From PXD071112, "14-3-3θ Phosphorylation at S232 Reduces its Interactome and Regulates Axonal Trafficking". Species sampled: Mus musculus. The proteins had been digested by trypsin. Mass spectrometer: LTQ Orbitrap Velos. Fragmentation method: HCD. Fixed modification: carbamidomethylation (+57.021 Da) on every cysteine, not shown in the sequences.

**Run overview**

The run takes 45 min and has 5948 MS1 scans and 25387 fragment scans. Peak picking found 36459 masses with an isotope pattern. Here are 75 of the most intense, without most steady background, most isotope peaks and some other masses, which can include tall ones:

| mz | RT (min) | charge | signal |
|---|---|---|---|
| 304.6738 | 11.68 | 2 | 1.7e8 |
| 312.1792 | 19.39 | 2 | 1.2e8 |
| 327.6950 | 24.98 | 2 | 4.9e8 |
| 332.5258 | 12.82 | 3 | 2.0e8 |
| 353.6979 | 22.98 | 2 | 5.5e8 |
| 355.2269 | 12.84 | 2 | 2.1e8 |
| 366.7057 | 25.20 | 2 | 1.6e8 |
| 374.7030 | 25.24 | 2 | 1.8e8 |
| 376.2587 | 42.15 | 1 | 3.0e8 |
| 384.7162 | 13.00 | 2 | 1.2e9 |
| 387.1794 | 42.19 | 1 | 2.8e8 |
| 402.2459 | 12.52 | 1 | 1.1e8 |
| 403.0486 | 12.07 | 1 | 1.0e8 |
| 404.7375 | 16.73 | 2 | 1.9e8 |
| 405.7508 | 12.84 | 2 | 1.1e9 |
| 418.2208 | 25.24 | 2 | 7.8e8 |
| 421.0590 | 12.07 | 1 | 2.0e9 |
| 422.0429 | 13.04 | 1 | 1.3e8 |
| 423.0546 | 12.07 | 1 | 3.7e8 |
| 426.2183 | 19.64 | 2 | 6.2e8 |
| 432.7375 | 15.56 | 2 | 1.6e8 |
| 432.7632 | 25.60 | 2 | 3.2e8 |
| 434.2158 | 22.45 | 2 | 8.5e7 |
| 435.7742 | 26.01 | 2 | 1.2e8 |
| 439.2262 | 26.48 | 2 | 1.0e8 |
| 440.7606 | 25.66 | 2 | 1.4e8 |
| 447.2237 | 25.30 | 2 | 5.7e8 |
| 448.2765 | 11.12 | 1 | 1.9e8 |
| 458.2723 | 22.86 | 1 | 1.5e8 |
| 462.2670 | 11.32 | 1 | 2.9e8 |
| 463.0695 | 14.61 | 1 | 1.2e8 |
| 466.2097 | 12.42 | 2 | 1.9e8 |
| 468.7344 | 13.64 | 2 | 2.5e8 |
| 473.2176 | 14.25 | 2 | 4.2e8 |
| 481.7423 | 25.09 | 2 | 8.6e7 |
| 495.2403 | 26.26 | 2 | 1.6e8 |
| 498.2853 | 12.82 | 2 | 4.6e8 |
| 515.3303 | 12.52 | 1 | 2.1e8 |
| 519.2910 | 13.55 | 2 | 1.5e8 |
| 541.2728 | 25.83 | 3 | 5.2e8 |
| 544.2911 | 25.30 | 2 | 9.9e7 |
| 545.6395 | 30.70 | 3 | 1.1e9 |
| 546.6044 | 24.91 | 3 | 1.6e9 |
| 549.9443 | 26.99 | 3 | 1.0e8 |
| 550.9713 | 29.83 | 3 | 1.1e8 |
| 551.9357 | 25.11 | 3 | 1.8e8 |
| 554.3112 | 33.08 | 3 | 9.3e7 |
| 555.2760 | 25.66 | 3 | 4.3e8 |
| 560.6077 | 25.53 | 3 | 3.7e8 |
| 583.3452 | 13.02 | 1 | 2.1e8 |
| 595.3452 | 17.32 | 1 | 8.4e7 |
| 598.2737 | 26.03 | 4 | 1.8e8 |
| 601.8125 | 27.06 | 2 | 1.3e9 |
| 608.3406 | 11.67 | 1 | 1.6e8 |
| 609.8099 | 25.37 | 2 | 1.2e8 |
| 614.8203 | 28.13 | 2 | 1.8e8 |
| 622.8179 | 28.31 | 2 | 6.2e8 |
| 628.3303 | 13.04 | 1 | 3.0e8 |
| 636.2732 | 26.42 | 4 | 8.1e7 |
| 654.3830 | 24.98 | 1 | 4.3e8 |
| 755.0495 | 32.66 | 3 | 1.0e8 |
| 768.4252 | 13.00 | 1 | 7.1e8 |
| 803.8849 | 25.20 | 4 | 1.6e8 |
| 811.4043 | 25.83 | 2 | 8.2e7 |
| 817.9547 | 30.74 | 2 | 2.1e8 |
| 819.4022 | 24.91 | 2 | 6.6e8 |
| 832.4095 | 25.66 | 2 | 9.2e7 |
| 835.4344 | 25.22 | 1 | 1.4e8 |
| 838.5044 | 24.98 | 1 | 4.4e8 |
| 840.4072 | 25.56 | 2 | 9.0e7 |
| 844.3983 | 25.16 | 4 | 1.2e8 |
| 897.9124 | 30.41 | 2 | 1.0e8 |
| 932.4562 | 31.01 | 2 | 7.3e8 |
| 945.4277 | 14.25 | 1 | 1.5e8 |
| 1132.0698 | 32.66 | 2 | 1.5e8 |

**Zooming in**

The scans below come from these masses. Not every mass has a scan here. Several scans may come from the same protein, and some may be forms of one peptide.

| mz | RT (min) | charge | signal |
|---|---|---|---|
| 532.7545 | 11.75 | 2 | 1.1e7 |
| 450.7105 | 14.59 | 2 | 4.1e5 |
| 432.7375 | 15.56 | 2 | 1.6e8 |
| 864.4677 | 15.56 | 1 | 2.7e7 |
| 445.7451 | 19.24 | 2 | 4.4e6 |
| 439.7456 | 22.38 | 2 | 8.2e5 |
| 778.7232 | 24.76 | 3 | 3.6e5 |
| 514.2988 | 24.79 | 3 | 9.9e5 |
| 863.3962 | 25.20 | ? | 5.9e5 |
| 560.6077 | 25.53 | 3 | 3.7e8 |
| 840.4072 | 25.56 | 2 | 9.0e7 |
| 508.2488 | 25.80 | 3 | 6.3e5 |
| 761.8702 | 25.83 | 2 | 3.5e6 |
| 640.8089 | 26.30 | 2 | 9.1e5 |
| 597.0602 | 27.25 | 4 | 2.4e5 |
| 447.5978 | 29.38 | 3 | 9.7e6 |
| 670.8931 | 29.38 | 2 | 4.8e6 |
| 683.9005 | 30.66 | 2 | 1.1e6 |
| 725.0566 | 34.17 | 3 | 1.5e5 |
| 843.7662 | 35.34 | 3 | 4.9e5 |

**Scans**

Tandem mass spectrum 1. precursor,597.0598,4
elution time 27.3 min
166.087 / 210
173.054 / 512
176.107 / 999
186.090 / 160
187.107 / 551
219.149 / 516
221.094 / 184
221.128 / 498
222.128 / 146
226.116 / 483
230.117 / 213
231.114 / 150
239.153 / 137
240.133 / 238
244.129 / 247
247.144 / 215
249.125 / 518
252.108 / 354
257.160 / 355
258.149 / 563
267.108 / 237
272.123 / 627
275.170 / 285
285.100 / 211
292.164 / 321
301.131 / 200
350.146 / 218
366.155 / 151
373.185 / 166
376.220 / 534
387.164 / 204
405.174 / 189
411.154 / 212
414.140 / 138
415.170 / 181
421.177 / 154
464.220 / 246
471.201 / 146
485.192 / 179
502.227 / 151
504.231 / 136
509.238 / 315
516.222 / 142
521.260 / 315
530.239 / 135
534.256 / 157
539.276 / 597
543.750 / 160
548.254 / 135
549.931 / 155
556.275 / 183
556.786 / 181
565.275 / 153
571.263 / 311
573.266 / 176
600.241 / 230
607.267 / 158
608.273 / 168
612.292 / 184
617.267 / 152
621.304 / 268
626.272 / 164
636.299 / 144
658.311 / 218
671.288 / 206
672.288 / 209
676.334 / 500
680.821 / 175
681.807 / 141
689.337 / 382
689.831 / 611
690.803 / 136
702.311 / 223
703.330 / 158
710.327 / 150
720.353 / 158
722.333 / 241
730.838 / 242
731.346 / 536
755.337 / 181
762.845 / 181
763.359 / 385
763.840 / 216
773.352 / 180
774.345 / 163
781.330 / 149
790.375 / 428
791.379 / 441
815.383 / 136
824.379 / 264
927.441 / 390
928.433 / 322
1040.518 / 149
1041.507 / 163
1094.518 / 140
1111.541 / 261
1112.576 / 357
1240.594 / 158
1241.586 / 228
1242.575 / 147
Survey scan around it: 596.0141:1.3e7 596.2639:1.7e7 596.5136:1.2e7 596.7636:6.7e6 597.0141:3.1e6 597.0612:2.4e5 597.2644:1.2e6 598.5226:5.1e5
Best candidate: no peptide assigned

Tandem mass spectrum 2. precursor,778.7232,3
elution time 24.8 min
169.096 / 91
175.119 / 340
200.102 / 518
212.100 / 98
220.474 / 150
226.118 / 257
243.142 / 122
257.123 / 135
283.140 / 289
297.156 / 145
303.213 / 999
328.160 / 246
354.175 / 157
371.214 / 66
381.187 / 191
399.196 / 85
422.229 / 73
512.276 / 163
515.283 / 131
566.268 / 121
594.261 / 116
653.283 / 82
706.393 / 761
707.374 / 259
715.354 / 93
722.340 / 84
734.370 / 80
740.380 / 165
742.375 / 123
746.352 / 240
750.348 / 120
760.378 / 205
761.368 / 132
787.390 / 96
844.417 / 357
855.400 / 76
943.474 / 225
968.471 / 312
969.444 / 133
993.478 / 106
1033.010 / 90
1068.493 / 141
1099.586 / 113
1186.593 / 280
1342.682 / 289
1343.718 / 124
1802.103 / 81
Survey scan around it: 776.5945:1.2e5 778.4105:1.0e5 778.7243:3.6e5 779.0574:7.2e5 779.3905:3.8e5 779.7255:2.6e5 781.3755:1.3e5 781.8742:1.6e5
Best candidate: GAAAGAPSGSGAHGVSGVVGGGSAPDKR, highly likely
Protein: BTB/POZ domain-containing protein KCTD8 (Kctd8, Q50H33)
Annotated peaks: 175.12 = y1; 303.21 = y2; 515.28 = y4; 787.39 = y8; 844.42 = y9; 943.47 = y10; 1099.59 = y12; 1186.59 = y13; 1342.68 = y15; 740.38 = y16²⁺; 968.47 = y22²⁺; 200.10 = b3; 328.16 = b5; 399.20 = b6; 855.40 = b12; 381.19 = b6-H2O; 169.10 = int AP; 226.12 = int GAP; 297.16 = int AGAP

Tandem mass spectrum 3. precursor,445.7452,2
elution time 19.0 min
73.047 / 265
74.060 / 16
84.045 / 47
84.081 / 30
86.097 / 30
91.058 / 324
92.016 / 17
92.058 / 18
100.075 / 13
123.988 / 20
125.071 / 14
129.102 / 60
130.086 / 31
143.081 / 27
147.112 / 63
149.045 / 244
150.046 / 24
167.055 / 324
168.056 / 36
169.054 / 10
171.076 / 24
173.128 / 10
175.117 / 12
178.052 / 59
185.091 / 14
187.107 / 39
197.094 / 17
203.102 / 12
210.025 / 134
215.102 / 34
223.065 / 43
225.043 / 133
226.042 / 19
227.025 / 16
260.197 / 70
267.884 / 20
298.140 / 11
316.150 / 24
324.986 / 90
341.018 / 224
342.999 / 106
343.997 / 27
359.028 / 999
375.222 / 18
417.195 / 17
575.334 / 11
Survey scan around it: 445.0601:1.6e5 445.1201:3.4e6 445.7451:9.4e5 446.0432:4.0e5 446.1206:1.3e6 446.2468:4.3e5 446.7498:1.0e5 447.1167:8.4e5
Best candidate: [Delta:H(2)C(2)]-TSTTVDLK, about even
Annotated peaks: 147.11 = y1; 260.20 = y2; 375.22 = y3; 575.33 = y5; 215.10 = b2; 316.15 = b3; 417.20 = b4; 129.10 = y1-H2O; 130.09 = y1-NH3; 197.09 = b2-H2O; 298.14 = b3-H2O; 100.08 = a1; 187.11 = a2; 74.06 = imm(T); 84.08 = imm(K-NH3); 86.10 = imm(L/I)

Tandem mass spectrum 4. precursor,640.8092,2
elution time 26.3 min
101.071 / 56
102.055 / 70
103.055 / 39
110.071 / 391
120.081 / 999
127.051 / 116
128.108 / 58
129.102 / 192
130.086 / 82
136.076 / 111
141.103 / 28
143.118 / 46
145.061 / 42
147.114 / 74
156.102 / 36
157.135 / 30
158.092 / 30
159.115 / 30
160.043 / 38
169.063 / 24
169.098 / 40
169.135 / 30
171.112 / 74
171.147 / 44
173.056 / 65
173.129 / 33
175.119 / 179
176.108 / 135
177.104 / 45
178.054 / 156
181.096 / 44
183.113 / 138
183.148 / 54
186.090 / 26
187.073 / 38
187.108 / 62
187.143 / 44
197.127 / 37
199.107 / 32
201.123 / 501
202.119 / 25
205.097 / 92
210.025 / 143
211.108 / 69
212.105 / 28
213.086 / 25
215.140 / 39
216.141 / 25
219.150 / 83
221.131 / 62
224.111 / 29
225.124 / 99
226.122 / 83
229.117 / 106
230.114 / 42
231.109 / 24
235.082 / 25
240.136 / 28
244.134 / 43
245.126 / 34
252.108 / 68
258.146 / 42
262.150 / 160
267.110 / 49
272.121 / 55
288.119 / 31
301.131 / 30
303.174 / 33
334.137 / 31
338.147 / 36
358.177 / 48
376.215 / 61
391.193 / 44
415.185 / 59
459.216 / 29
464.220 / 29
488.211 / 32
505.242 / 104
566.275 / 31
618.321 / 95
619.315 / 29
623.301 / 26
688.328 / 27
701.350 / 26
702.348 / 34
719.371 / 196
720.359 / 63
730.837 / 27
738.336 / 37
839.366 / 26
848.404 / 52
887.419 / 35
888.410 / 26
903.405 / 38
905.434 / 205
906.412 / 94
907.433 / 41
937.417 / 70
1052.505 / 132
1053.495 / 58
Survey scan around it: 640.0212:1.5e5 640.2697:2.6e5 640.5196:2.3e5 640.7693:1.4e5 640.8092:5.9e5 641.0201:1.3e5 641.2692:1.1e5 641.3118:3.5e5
Best candidate: EVFGETLNESR, almost certain
Protein: BTB/POZ domain-containing protein KCTD16 (Kctd16, Q5DTY9)
Annotated peaks: 175.12 = y1; 262.15 = y2; 391.19 = y3; 505.24 = y4; 618.32 = y5; 719.37 = y6; 848.40 = y7; 905.43 = y8; 1052.51 = y9; 229.12 = b2; 158.09 = y1-NH3; 245.13 = y2-NH3; 488.21 = y4-NH3; 701.35 = y6-H2O; 702.35 = y6-NH3; 887.42 = y8-H2O; 888.41 = y8-NH3; 211.11 = b2-H2O; 358.18 = b3-H2O; 102.06 = a1; 201.12 = a2; 177.10 = int FG-CO; 187.07 = int GE; 187.14 = int TL-CO; 197.13 = int TL-H2O; 205.10 = int FG; 215.14 = int TL; 288.12 = int GET; 120.08 = imm(F)

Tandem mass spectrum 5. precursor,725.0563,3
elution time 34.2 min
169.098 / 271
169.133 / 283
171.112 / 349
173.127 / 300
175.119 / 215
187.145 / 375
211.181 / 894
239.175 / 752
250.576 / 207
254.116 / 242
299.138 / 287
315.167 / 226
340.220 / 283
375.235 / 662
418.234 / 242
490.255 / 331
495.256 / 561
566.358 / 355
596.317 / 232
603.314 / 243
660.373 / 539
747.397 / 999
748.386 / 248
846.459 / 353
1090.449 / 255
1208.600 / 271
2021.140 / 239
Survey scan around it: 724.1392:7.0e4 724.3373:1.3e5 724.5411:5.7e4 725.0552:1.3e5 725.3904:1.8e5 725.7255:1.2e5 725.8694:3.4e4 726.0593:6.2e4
Best candidate: unknown

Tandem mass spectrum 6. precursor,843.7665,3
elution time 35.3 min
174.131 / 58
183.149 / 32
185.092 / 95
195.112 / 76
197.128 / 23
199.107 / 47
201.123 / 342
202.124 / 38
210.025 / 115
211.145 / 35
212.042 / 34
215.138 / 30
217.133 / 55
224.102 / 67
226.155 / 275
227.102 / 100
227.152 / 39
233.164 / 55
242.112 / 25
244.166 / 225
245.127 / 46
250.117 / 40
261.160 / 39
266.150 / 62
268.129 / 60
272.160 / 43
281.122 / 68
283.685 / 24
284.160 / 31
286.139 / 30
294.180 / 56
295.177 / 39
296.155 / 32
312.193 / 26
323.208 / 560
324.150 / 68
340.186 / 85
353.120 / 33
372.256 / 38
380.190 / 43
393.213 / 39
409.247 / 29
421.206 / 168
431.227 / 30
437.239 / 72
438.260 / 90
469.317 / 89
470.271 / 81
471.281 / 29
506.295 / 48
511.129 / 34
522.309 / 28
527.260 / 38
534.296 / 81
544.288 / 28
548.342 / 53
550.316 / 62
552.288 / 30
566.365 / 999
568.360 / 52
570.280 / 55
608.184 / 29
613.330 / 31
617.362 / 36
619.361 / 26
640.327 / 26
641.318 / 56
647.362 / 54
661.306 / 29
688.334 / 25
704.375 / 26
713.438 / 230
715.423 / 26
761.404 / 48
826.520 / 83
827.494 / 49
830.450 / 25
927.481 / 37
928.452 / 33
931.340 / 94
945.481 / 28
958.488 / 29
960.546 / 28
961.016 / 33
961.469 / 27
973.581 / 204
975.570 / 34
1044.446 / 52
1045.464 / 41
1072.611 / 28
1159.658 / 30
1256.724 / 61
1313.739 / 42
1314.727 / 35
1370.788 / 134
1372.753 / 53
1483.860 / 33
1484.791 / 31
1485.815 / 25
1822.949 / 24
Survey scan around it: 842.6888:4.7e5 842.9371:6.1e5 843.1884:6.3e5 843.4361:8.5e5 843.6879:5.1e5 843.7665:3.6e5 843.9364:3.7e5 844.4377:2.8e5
Best candidate: CPSCPAPEFLGGPSVFLFPPKPK, highly likely
Protein: IgG4 (IGHG4, A0A4E9FU10)
Annotated peaks: 244.17 = y2; 372.26 = y3; 469.32 = y4; 566.37 = y5; 283.69 = y5²⁺; 713.44 = y6; 826.52 = y7; 973.58 = y8; 1256.72 = y11; 1313.74 = y12; 1370.79 = y13; 1483.86 = y14; 226.16 = y2-H2O; 224.10 = int GPS-H2O; 242.11 = int GPS; 266.15 = int PAP; 284.16 = int PSV; 323.21 = int PPK; 431.23 = int PSVF; 470.27 = int FPPK

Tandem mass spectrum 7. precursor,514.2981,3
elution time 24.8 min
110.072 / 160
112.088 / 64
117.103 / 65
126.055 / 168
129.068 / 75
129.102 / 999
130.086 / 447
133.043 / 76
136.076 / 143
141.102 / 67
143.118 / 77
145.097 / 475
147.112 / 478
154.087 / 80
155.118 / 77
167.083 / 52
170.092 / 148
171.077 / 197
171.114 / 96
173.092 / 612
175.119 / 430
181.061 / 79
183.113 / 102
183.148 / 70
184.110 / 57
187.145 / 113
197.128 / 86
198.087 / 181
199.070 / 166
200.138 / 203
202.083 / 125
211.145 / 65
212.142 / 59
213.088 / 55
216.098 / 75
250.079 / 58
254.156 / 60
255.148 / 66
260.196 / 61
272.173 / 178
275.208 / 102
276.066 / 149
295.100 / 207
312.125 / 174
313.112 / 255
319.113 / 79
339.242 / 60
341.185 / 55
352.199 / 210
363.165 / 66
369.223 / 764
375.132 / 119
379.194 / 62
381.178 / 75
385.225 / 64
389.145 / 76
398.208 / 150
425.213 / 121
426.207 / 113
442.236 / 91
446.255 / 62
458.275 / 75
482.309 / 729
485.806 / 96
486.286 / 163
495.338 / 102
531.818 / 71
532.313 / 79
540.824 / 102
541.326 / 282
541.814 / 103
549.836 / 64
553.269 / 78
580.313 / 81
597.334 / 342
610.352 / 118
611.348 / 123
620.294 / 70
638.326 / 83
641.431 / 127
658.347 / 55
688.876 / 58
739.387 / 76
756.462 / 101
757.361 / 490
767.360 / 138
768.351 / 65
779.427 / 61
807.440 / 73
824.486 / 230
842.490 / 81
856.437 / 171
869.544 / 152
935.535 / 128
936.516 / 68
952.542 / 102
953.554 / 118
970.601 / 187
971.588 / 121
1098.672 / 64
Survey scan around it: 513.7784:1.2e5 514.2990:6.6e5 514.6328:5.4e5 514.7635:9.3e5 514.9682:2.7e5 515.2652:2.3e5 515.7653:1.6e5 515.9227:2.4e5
Best candidate: QSNIQTLDRPIKK, almost certain
Protein: BTB/POZ domain-containing protein KCTD16 (Kctd16, Q5DTY9)
Annotated peaks: 147.11 = y1; 275.21 = y2; 756.46 = y6; 869.54 = y7; 970.60 = y8; 485.81 = y8²⁺; 1098.67 = y9; 549.84 = y9²⁺; 216.10 = b2; 129.10 = y1-H2O; 130.09 = y1-NH3; 540.82 = y9-H2O²⁺; 541.33 = y9-NH3²⁺; 198.09 = b2-H2O; 199.07 = b2-NH3; 312.13 = b3-H2O; 313.11 = b3-NH3; 425.21 = b4-H2O; 426.21 = b4-NH3; 553.27 = b5-H2O; 688.88 = b12-H2O²⁺; 495.34 = int RPIK; 112.09 = imm(R-NH3)

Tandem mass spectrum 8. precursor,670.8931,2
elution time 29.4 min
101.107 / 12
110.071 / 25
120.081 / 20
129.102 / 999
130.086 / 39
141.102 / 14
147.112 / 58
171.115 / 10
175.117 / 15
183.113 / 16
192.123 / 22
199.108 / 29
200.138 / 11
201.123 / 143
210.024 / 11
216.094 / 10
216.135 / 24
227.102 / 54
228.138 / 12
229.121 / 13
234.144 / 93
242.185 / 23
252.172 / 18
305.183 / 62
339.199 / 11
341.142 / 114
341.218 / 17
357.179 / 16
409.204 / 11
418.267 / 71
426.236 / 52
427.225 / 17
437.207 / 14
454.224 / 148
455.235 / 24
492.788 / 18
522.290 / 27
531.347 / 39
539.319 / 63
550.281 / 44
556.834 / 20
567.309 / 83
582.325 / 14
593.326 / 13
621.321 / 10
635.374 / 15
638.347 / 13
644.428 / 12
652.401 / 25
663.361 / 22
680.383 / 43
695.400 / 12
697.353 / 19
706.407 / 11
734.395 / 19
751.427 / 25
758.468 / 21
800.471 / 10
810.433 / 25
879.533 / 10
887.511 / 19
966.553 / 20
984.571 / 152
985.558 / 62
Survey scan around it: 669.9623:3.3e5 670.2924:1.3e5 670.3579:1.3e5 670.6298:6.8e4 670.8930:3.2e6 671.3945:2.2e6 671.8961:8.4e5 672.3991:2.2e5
Best candidate: DLKPENLLLASK, almost certain
Protein: Calcium/calmodulin-dependent protein kinase type II subunit alpha (Camk2a, P11798) (or a close relative)
Annotated peaks: 147.11 = y1; 234.14 = y2; 305.18 = y3; 418.27 = y4; 531.35 = y5; 644.43 = y6; 758.47 = y7; 887.51 = y8; 984.57 = y9; 492.79 = y9²⁺; 556.83 = y10²⁺; 229.12 = b2; 697.35 = b6; 810.43 = b7; 129.10 = y1-H2O; 130.09 = y1-NH3; 216.14 = y2-H2O; 966.55 = y9-H2O; 339.20 = b3-H2O; 201.12 = a2; 341.14 = int PEN; 341.22 = int NLL; 567.31 = int PENLL; 101.11 = imm(K)

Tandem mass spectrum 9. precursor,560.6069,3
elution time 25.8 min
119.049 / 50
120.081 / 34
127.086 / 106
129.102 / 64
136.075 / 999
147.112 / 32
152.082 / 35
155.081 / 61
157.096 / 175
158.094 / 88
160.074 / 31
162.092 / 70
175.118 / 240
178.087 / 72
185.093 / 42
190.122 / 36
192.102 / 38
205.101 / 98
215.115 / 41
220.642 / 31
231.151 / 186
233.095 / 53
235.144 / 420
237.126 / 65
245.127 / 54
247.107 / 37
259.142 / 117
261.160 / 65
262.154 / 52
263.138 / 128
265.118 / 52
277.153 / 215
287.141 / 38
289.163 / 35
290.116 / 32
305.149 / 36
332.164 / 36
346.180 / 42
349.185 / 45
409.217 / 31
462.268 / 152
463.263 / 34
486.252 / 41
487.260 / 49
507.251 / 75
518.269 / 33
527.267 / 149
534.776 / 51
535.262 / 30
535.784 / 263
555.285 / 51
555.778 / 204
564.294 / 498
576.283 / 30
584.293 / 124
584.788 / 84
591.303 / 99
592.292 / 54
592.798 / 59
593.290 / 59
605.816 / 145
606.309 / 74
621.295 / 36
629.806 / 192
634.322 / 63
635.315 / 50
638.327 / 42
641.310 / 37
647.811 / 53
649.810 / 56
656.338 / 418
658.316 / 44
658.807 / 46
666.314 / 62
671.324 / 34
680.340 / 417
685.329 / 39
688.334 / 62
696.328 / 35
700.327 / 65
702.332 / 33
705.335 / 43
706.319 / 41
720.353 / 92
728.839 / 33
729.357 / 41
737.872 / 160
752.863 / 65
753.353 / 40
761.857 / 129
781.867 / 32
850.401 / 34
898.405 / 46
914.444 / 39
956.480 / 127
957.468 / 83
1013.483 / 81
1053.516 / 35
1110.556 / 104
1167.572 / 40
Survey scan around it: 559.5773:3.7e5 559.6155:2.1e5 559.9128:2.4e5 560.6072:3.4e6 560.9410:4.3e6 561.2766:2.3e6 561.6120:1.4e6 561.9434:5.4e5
Best candidate: [Acetyl]-VYTM[Oxidation]GPPREELSSR, highly likely
Annotated peaks: 175.12 = y1; 262.15 = y2; 349.19 = y3; 462.27 = y4; 591.30 = y5; 720.35 = y6; 487.26 = y8²⁺; 535.78 = y9²⁺; 564.29 = y10²⁺; 688.33 = y12²⁺; 305.15 = b2; 666.31 = b11²⁺; 753.35 = b13²⁺; 158.09 = y1-NH3; 245.13 = y2-NH3; 702.33 = y6-H2O; 956.48 = y8-NH3; 1053.52 = y9-NH3; 527.27 = y9-NH3²⁺; 1110.56 = y10-NH3; 555.29 = y10-H2O²⁺; 555.78 = y10-NH3²⁺; 656.34 = y12-CH4SO²⁺; 287.14 = b2-H2O; 277.15 = a2; 136.08 = imm(Y)

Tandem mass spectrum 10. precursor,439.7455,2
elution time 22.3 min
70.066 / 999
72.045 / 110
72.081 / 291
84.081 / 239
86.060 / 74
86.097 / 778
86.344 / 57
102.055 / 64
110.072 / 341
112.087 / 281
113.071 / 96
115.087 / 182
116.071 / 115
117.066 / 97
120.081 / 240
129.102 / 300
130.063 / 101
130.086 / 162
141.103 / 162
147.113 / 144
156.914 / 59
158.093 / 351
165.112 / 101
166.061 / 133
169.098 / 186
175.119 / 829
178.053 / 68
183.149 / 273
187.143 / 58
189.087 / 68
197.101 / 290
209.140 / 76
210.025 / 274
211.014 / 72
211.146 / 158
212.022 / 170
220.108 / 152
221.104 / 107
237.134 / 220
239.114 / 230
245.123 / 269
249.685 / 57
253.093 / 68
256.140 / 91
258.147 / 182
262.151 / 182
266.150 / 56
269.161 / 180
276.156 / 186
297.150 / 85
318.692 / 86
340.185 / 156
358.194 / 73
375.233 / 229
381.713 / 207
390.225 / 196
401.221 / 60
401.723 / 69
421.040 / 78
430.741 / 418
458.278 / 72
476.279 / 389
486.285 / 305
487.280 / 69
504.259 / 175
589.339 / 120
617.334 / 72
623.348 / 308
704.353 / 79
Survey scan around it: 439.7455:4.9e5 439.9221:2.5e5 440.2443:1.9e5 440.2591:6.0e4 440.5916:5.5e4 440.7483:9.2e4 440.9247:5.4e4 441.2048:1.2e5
Best candidate: [Acetyl]-GRFTISR, highly likely
Protein: Ighg protein (Ighg, Q91Z05)
Annotated peaks: 175.12 = y1; 262.15 = y2; 375.23 = y3; 476.28 = y4; 623.35 = y5; 390.23 = y6²⁺; 256.14 = b2; 504.26 = b4; 617.33 = b5; 158.09 = y1-NH3; 245.12 = y2-NH3; 458.28 = y4-H2O; 381.71 = y6-NH3²⁺; 239.11 = b2-NH3; 72.05 = a1; 589.34 = a5; 430.74 = parent-H2O²⁺; 86.10 = imm(L/I); 112.09 = imm(R-NH3); 120.08 = imm(F)

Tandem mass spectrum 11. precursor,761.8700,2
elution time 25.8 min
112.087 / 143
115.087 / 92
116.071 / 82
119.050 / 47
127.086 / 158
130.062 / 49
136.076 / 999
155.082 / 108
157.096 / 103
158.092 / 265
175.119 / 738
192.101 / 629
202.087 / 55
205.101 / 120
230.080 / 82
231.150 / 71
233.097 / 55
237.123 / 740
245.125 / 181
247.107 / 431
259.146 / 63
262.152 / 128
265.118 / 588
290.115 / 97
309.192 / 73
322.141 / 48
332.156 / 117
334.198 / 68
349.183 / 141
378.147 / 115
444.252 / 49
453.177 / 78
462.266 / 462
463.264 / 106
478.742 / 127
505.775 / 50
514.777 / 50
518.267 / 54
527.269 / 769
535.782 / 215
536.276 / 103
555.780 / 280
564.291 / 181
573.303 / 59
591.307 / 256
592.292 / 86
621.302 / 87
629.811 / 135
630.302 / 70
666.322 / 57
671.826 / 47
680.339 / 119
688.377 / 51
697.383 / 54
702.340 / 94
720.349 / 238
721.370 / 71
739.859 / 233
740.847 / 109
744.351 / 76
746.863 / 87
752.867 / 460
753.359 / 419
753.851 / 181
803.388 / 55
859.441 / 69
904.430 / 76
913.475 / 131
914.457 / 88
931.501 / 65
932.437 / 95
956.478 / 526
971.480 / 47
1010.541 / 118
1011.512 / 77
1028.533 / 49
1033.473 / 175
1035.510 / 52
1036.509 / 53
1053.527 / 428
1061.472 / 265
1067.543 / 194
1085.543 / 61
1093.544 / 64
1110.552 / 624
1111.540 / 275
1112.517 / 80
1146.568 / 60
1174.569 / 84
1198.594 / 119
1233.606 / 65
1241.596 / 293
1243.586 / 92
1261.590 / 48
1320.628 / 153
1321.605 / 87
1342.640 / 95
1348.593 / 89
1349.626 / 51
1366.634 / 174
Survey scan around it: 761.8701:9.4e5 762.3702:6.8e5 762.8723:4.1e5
Relative to scan 9, this peptide measures about 157.07 Da lighter. The peaks in common include that scan's y1, y2, y3, y4, y5, y6, y9²⁺ and y10²⁺.
Best candidate: YTMGPPREELSSR, almost certain
Annotated peaks: 175.12 = y1; 262.15 = y2; 349.18 = y3; 462.27 = y4; 591.31 = y5; 720.35 = y6; 535.78 = y9²⁺; 564.29 = y10²⁺; 629.81 = y11²⁺; 680.34 = y12²⁺; 265.12 = b2; 453.18 = b4; 803.39 = b7; 932.44 = b8; 1061.47 = b9; 1174.57 = b10; 1261.59 = b11; 158.09 = y1-NH3; 245.13 = y2-NH3; 332.16 = y3-NH3; 444.25 = y4-H2O; 573.30 = y5-H2O; 702.34 = y6-H2O; 859.44 = y7-NH3; 956.48 = y8-NH3; 478.74 = y8-NH3²⁺; 1053.53 = y9-NH3; 527.27 = y9-NH3²⁺; 1110.55 = y10-NH3; 555.78 = y10-NH3²⁺; 1241.60 = y11-NH3; 621.30 = y11-NH3²⁺; 1342.64 = y12-NH3; 671.83 = y12-NH3²⁺; 247.11 = b2-H2O; 378.15 = b3-H2O; 1243.59 = b11-H2O; 237.12 = a2; 904.43 = a8; 1033.47 = a9; 1146.57 = a10; 752.87 = parent-H2O²⁺; 753.36 = parent-NH3²⁺; 127.09 = int GP-CO; 155.08 = int GP; 205.10 = int TM-CO; 233.10 = int TM; 290.12 = int TMG; 112.09 = imm(R-NH3); 136.08 = imm(Y)

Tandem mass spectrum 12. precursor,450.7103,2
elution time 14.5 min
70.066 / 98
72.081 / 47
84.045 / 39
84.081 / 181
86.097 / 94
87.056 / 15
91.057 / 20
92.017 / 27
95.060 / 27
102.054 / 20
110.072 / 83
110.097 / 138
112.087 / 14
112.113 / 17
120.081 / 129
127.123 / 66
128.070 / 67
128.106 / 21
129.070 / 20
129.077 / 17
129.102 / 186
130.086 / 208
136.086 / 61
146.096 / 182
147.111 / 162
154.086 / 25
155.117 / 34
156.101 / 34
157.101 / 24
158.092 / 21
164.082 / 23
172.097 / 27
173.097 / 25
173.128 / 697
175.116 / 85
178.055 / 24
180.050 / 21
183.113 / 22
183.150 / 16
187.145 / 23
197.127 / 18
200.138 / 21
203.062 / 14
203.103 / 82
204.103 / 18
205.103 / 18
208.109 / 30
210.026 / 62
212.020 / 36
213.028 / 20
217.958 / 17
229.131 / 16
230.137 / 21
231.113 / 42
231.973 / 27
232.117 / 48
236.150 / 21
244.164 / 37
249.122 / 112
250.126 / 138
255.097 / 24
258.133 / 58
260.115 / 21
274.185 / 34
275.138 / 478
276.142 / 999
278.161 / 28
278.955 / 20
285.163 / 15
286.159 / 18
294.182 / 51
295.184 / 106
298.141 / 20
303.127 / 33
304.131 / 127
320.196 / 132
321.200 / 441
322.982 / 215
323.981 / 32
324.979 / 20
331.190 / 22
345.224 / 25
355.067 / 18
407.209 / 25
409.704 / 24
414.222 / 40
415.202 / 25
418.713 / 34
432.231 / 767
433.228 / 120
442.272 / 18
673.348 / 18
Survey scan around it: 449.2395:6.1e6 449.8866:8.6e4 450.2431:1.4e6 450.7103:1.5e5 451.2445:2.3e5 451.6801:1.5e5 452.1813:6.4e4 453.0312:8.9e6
Best candidate: KM[Oxidation]ESDFK, more likely than not
Protein: Gamma-tubulin complex component 5 (Tubgcp5, Q8BKN5), if the peptide is right
Annotated peaks: 147.11 = y1; 294.18 = y2; 276.14 = b2; 129.10 = y1-H2O; 130.09 = y1-NH3; 418.71 = parent-CH4SO²⁺; 84.05 = imm(E-H2O); 84.08 = imm(K-NH3); 102.05 = imm(E); 120.08 = imm(F)

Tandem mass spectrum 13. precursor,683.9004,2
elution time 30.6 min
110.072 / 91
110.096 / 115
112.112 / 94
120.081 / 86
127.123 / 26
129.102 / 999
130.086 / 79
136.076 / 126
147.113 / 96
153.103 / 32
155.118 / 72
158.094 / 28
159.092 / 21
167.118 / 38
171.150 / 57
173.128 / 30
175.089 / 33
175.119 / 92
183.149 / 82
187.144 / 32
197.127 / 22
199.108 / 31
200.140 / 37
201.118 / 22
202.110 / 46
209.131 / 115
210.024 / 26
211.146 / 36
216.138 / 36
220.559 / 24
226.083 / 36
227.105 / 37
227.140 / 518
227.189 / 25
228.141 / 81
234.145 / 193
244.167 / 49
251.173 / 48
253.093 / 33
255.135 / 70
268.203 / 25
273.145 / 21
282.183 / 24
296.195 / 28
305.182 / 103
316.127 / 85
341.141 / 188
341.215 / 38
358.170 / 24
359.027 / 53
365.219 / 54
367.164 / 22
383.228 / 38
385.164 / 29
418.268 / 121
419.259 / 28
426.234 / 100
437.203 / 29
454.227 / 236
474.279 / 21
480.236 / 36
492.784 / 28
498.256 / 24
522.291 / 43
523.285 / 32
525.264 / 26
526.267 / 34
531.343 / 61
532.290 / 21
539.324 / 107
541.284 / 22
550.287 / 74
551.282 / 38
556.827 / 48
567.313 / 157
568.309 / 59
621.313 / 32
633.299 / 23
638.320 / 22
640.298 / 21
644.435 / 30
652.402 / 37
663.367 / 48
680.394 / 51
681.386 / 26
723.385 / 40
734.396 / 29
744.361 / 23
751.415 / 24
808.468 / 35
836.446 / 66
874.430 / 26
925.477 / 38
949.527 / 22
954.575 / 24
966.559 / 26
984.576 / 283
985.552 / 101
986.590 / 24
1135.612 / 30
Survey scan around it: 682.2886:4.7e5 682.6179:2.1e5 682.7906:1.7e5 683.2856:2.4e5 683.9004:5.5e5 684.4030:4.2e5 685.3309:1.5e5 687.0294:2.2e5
Against scan 8, the neutral mass is about 26.01 Da heavier. Shared peaks include scan 8's y2, y3, y4, y5, y6, y9, y9²⁺ and y10²⁺. Shifted by that mass: that scan's b2 to 255.14, b7 to 836.45.
Best candidate: [Delta:H(2)C(2)]-DLKPENLLLASK, more likely than not
Protein: Calcium/calmodulin-dependent protein kinase type II subunit alpha (Camk2a, P11798) (or a close relative), if the peptide is right
Annotated peaks: 147.11 = y1; 234.15 = y2; 305.18 = y3; 418.27 = y4; 531.34 = y5; 644.44 = y6; 984.58 = y9; 492.78 = y9²⁺; 556.83 = y10²⁺; 255.14 = b2; 383.23 = b3; 836.45 = b7; 949.53 = b8; 129.10 = y1-H2O; 130.09 = y1-NH3; 216.14 = y2-H2O; 966.56 = y9-H2O; 365.22 = b3-H2O; 227.14 = a2; 454.23 = int PENL; 567.31 = int PENLL; 680.39 = int PENLLL; 228.14 = a2+i

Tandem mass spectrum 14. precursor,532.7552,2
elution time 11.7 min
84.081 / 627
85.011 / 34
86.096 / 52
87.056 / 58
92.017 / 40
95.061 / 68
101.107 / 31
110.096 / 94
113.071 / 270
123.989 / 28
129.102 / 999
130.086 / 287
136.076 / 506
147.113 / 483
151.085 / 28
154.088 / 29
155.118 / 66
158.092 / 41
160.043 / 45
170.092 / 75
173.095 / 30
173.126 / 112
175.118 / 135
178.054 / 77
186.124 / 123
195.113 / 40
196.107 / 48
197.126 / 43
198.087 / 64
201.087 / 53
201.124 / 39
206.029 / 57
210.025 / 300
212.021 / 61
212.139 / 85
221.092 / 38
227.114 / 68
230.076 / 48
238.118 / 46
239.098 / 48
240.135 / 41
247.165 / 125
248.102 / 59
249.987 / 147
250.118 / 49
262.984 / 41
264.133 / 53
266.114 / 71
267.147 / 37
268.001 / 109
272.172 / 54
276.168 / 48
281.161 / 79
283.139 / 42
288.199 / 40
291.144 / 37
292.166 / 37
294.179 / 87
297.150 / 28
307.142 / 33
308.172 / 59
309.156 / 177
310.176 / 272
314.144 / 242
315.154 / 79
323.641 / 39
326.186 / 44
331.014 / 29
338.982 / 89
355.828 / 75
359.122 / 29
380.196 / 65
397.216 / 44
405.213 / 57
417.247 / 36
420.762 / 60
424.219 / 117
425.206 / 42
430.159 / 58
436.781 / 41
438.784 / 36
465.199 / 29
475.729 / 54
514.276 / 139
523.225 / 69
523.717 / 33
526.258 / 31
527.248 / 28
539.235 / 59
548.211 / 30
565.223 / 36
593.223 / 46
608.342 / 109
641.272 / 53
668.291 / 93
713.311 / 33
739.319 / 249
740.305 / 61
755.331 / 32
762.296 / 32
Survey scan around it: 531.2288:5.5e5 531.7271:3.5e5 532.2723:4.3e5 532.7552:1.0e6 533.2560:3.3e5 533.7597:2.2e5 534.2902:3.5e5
Best candidate: [Delta:H(2)C(2)]-NGKAEDNYK, more likely than not
Annotated peaks: 147.11 = y1; 310.18 = y2; 424.22 = y3; 668.29 = y5; 739.32 = y6; 198.09 = b2; 326.19 = b3; 397.22 = b4; 526.26 = b5; 755.33 = b7; 129.10 = y1-H2O; 130.09 = y1-NH3; 292.17 = y2-H2O; 425.21 = y7-H2O²⁺; 308.17 = b3-H2O; 309.16 = b3-NH3; 380.20 = b4-NH3; 113.07 = a1; 170.09 = a2; 359.12 = int EDN; 430.16 = int AEDN; 84.08 = imm(K-NH3); 87.06 = imm(N); 101.11 = imm(K); 136.08 = imm(Y)

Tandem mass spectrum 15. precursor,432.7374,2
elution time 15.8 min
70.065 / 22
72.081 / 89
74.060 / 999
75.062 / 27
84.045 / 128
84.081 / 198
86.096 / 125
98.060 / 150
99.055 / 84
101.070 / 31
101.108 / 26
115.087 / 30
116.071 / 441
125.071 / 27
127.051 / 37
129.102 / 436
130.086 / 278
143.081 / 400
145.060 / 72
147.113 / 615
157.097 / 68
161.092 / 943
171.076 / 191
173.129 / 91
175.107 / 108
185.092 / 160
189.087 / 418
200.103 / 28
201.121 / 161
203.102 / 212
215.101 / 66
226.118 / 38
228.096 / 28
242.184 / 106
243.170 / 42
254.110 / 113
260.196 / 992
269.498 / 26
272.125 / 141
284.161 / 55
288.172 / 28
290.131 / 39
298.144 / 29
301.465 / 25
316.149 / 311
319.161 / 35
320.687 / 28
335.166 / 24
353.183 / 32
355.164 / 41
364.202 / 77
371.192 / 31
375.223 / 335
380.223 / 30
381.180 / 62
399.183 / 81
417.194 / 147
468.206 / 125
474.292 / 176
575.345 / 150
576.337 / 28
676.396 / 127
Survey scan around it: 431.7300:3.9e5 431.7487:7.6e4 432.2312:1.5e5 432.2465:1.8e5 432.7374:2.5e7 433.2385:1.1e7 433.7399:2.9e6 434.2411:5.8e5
Best candidate: TSTTVDLK, almost certain
Annotated peaks: 147.11 = y1; 260.20 = y2; 375.22 = y3; 474.29 = y4; 575.35 = y5; 288.17 = y5²⁺; 189.09 = b2; 290.13 = b3; 129.10 = y1-H2O; 130.09 = y1-NH3; 242.18 = y2-H2O; 243.17 = y2-NH3; 171.08 = b2-H2O; 272.13 = b3-H2O; 74.06 = a1; 161.09 = a2; 173.13 = int TV-CO; 175.11 = int TT-CO; 185.09 = int TT-H2O; 201.12 = int TV; 203.10 = int TT; 215.10 = int VD; 316.15 = int TVD; 417.19 = int TTVD; 72.08 = imm(V); 84.08 = imm(K-NH3); 86.10 = imm(L/I); 101.11 = imm(K)

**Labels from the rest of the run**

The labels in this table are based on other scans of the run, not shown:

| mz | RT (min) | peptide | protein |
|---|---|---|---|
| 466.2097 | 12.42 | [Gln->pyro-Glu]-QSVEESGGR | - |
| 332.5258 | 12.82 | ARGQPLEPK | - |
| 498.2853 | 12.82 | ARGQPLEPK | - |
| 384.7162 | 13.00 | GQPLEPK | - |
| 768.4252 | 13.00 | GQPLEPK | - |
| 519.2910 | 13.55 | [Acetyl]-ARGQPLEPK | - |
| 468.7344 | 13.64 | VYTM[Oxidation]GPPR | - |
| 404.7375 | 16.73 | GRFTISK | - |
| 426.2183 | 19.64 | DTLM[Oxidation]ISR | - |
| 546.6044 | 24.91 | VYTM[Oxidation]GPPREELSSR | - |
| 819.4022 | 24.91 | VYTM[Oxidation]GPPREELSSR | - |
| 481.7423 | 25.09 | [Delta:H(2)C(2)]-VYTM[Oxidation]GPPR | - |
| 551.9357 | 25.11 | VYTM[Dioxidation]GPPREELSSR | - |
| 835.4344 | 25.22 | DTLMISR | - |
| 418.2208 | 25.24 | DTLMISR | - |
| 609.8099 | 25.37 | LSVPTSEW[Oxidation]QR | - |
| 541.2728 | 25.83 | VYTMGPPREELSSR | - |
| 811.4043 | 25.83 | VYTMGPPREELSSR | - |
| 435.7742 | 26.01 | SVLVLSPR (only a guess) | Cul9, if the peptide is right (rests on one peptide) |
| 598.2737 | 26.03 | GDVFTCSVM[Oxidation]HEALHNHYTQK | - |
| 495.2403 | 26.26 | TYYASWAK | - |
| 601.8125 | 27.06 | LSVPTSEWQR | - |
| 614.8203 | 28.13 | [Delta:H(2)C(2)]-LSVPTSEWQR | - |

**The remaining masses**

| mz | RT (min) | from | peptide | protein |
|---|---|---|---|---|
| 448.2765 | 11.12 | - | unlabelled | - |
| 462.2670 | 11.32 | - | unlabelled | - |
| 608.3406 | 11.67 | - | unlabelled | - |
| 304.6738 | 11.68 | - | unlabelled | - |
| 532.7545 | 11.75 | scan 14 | [Delta:H(2)C(2)]-NGKAEDNYK (uncertain) | - |
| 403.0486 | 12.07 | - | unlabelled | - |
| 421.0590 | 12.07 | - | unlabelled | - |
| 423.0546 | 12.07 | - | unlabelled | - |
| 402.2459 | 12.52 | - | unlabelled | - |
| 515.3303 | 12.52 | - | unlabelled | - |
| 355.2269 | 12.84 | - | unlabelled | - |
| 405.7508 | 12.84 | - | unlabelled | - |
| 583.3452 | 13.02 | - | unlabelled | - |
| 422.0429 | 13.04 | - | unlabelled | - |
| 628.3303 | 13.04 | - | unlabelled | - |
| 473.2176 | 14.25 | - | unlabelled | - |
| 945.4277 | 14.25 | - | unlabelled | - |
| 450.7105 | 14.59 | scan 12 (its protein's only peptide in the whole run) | KM[Oxidation]ESDFK (uncertain) | Tubgcp5, if the peptide is right (rests on one peptide) |
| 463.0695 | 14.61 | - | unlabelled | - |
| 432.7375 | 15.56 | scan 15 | TSTTVDLK | - |
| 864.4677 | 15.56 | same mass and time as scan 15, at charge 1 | TSTTVDLK | - |
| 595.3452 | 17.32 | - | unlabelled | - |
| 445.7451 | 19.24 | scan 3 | [Delta:H(2)C(2)]-TSTTVDLK (only a guess) | - |
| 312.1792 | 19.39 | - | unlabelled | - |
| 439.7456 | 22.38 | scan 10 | [Acetyl]-GRFTISR | Ighg |
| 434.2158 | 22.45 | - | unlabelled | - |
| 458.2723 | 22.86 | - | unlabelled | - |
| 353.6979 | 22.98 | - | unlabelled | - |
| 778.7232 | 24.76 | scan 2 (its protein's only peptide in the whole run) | GAAAGAPSGSGAHGVSGVVGGGSAPDKR | Kctd8 (rests on one peptide) |
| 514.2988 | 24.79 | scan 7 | QSNIQTLDRPIKK | Kctd16 |
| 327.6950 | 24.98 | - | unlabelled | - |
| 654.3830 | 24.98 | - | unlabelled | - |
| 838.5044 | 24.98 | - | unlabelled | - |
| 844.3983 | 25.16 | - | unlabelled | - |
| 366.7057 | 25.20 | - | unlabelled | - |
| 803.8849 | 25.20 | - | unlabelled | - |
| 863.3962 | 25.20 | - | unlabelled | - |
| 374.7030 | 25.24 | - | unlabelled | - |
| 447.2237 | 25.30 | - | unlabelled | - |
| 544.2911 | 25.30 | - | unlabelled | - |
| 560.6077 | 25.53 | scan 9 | [Acetyl]-VYTM[Oxidation]GPPREELSSR | - |
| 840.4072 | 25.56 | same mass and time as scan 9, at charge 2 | [Acetyl]-VYTM[Oxidation]GPPREELSSR | - |
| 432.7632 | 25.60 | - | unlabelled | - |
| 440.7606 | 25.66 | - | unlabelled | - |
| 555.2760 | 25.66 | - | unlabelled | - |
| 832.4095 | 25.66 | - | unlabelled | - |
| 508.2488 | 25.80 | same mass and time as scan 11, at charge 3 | YTMGPPREELSSR | - |
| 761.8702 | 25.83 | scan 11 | YTMGPPREELSSR | - |
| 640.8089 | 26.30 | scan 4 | EVFGETLNESR | Kctd16 |
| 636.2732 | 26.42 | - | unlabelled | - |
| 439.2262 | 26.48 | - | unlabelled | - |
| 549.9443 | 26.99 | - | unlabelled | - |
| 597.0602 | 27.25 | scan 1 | unlabelled | - |
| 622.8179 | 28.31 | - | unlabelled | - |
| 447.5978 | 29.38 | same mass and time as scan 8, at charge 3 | DLKPENLLLASK | Camk2a (or a close relative) |
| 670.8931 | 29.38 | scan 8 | DLKPENLLLASK | Camk2a (or a close relative) |
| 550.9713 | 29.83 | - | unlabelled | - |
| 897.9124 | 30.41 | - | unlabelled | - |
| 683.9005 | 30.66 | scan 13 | [Delta:H(2)C(2)]-DLKPENLLLASK (uncertain) | Camk2a (or a close relative), if the peptide is right |
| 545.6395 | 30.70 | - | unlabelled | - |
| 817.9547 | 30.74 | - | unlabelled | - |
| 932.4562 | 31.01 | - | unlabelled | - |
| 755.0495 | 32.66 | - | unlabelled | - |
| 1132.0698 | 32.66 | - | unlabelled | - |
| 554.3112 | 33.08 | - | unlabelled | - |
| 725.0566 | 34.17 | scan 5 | unlabelled | - |
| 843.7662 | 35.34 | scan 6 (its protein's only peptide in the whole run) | CPSCPAPEFLGGPSVFLFPPKPK | IGHG4 (rests on one peptide) |
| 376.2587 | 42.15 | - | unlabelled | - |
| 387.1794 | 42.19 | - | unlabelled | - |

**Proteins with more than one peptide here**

- Scans 4 and 7: 2 peptides of BTB/POZ domain-containing protein KCTD16 (Kctd16, Q5DTY9). These scans cover residues 203-213 and 335-347 of its 427 residues.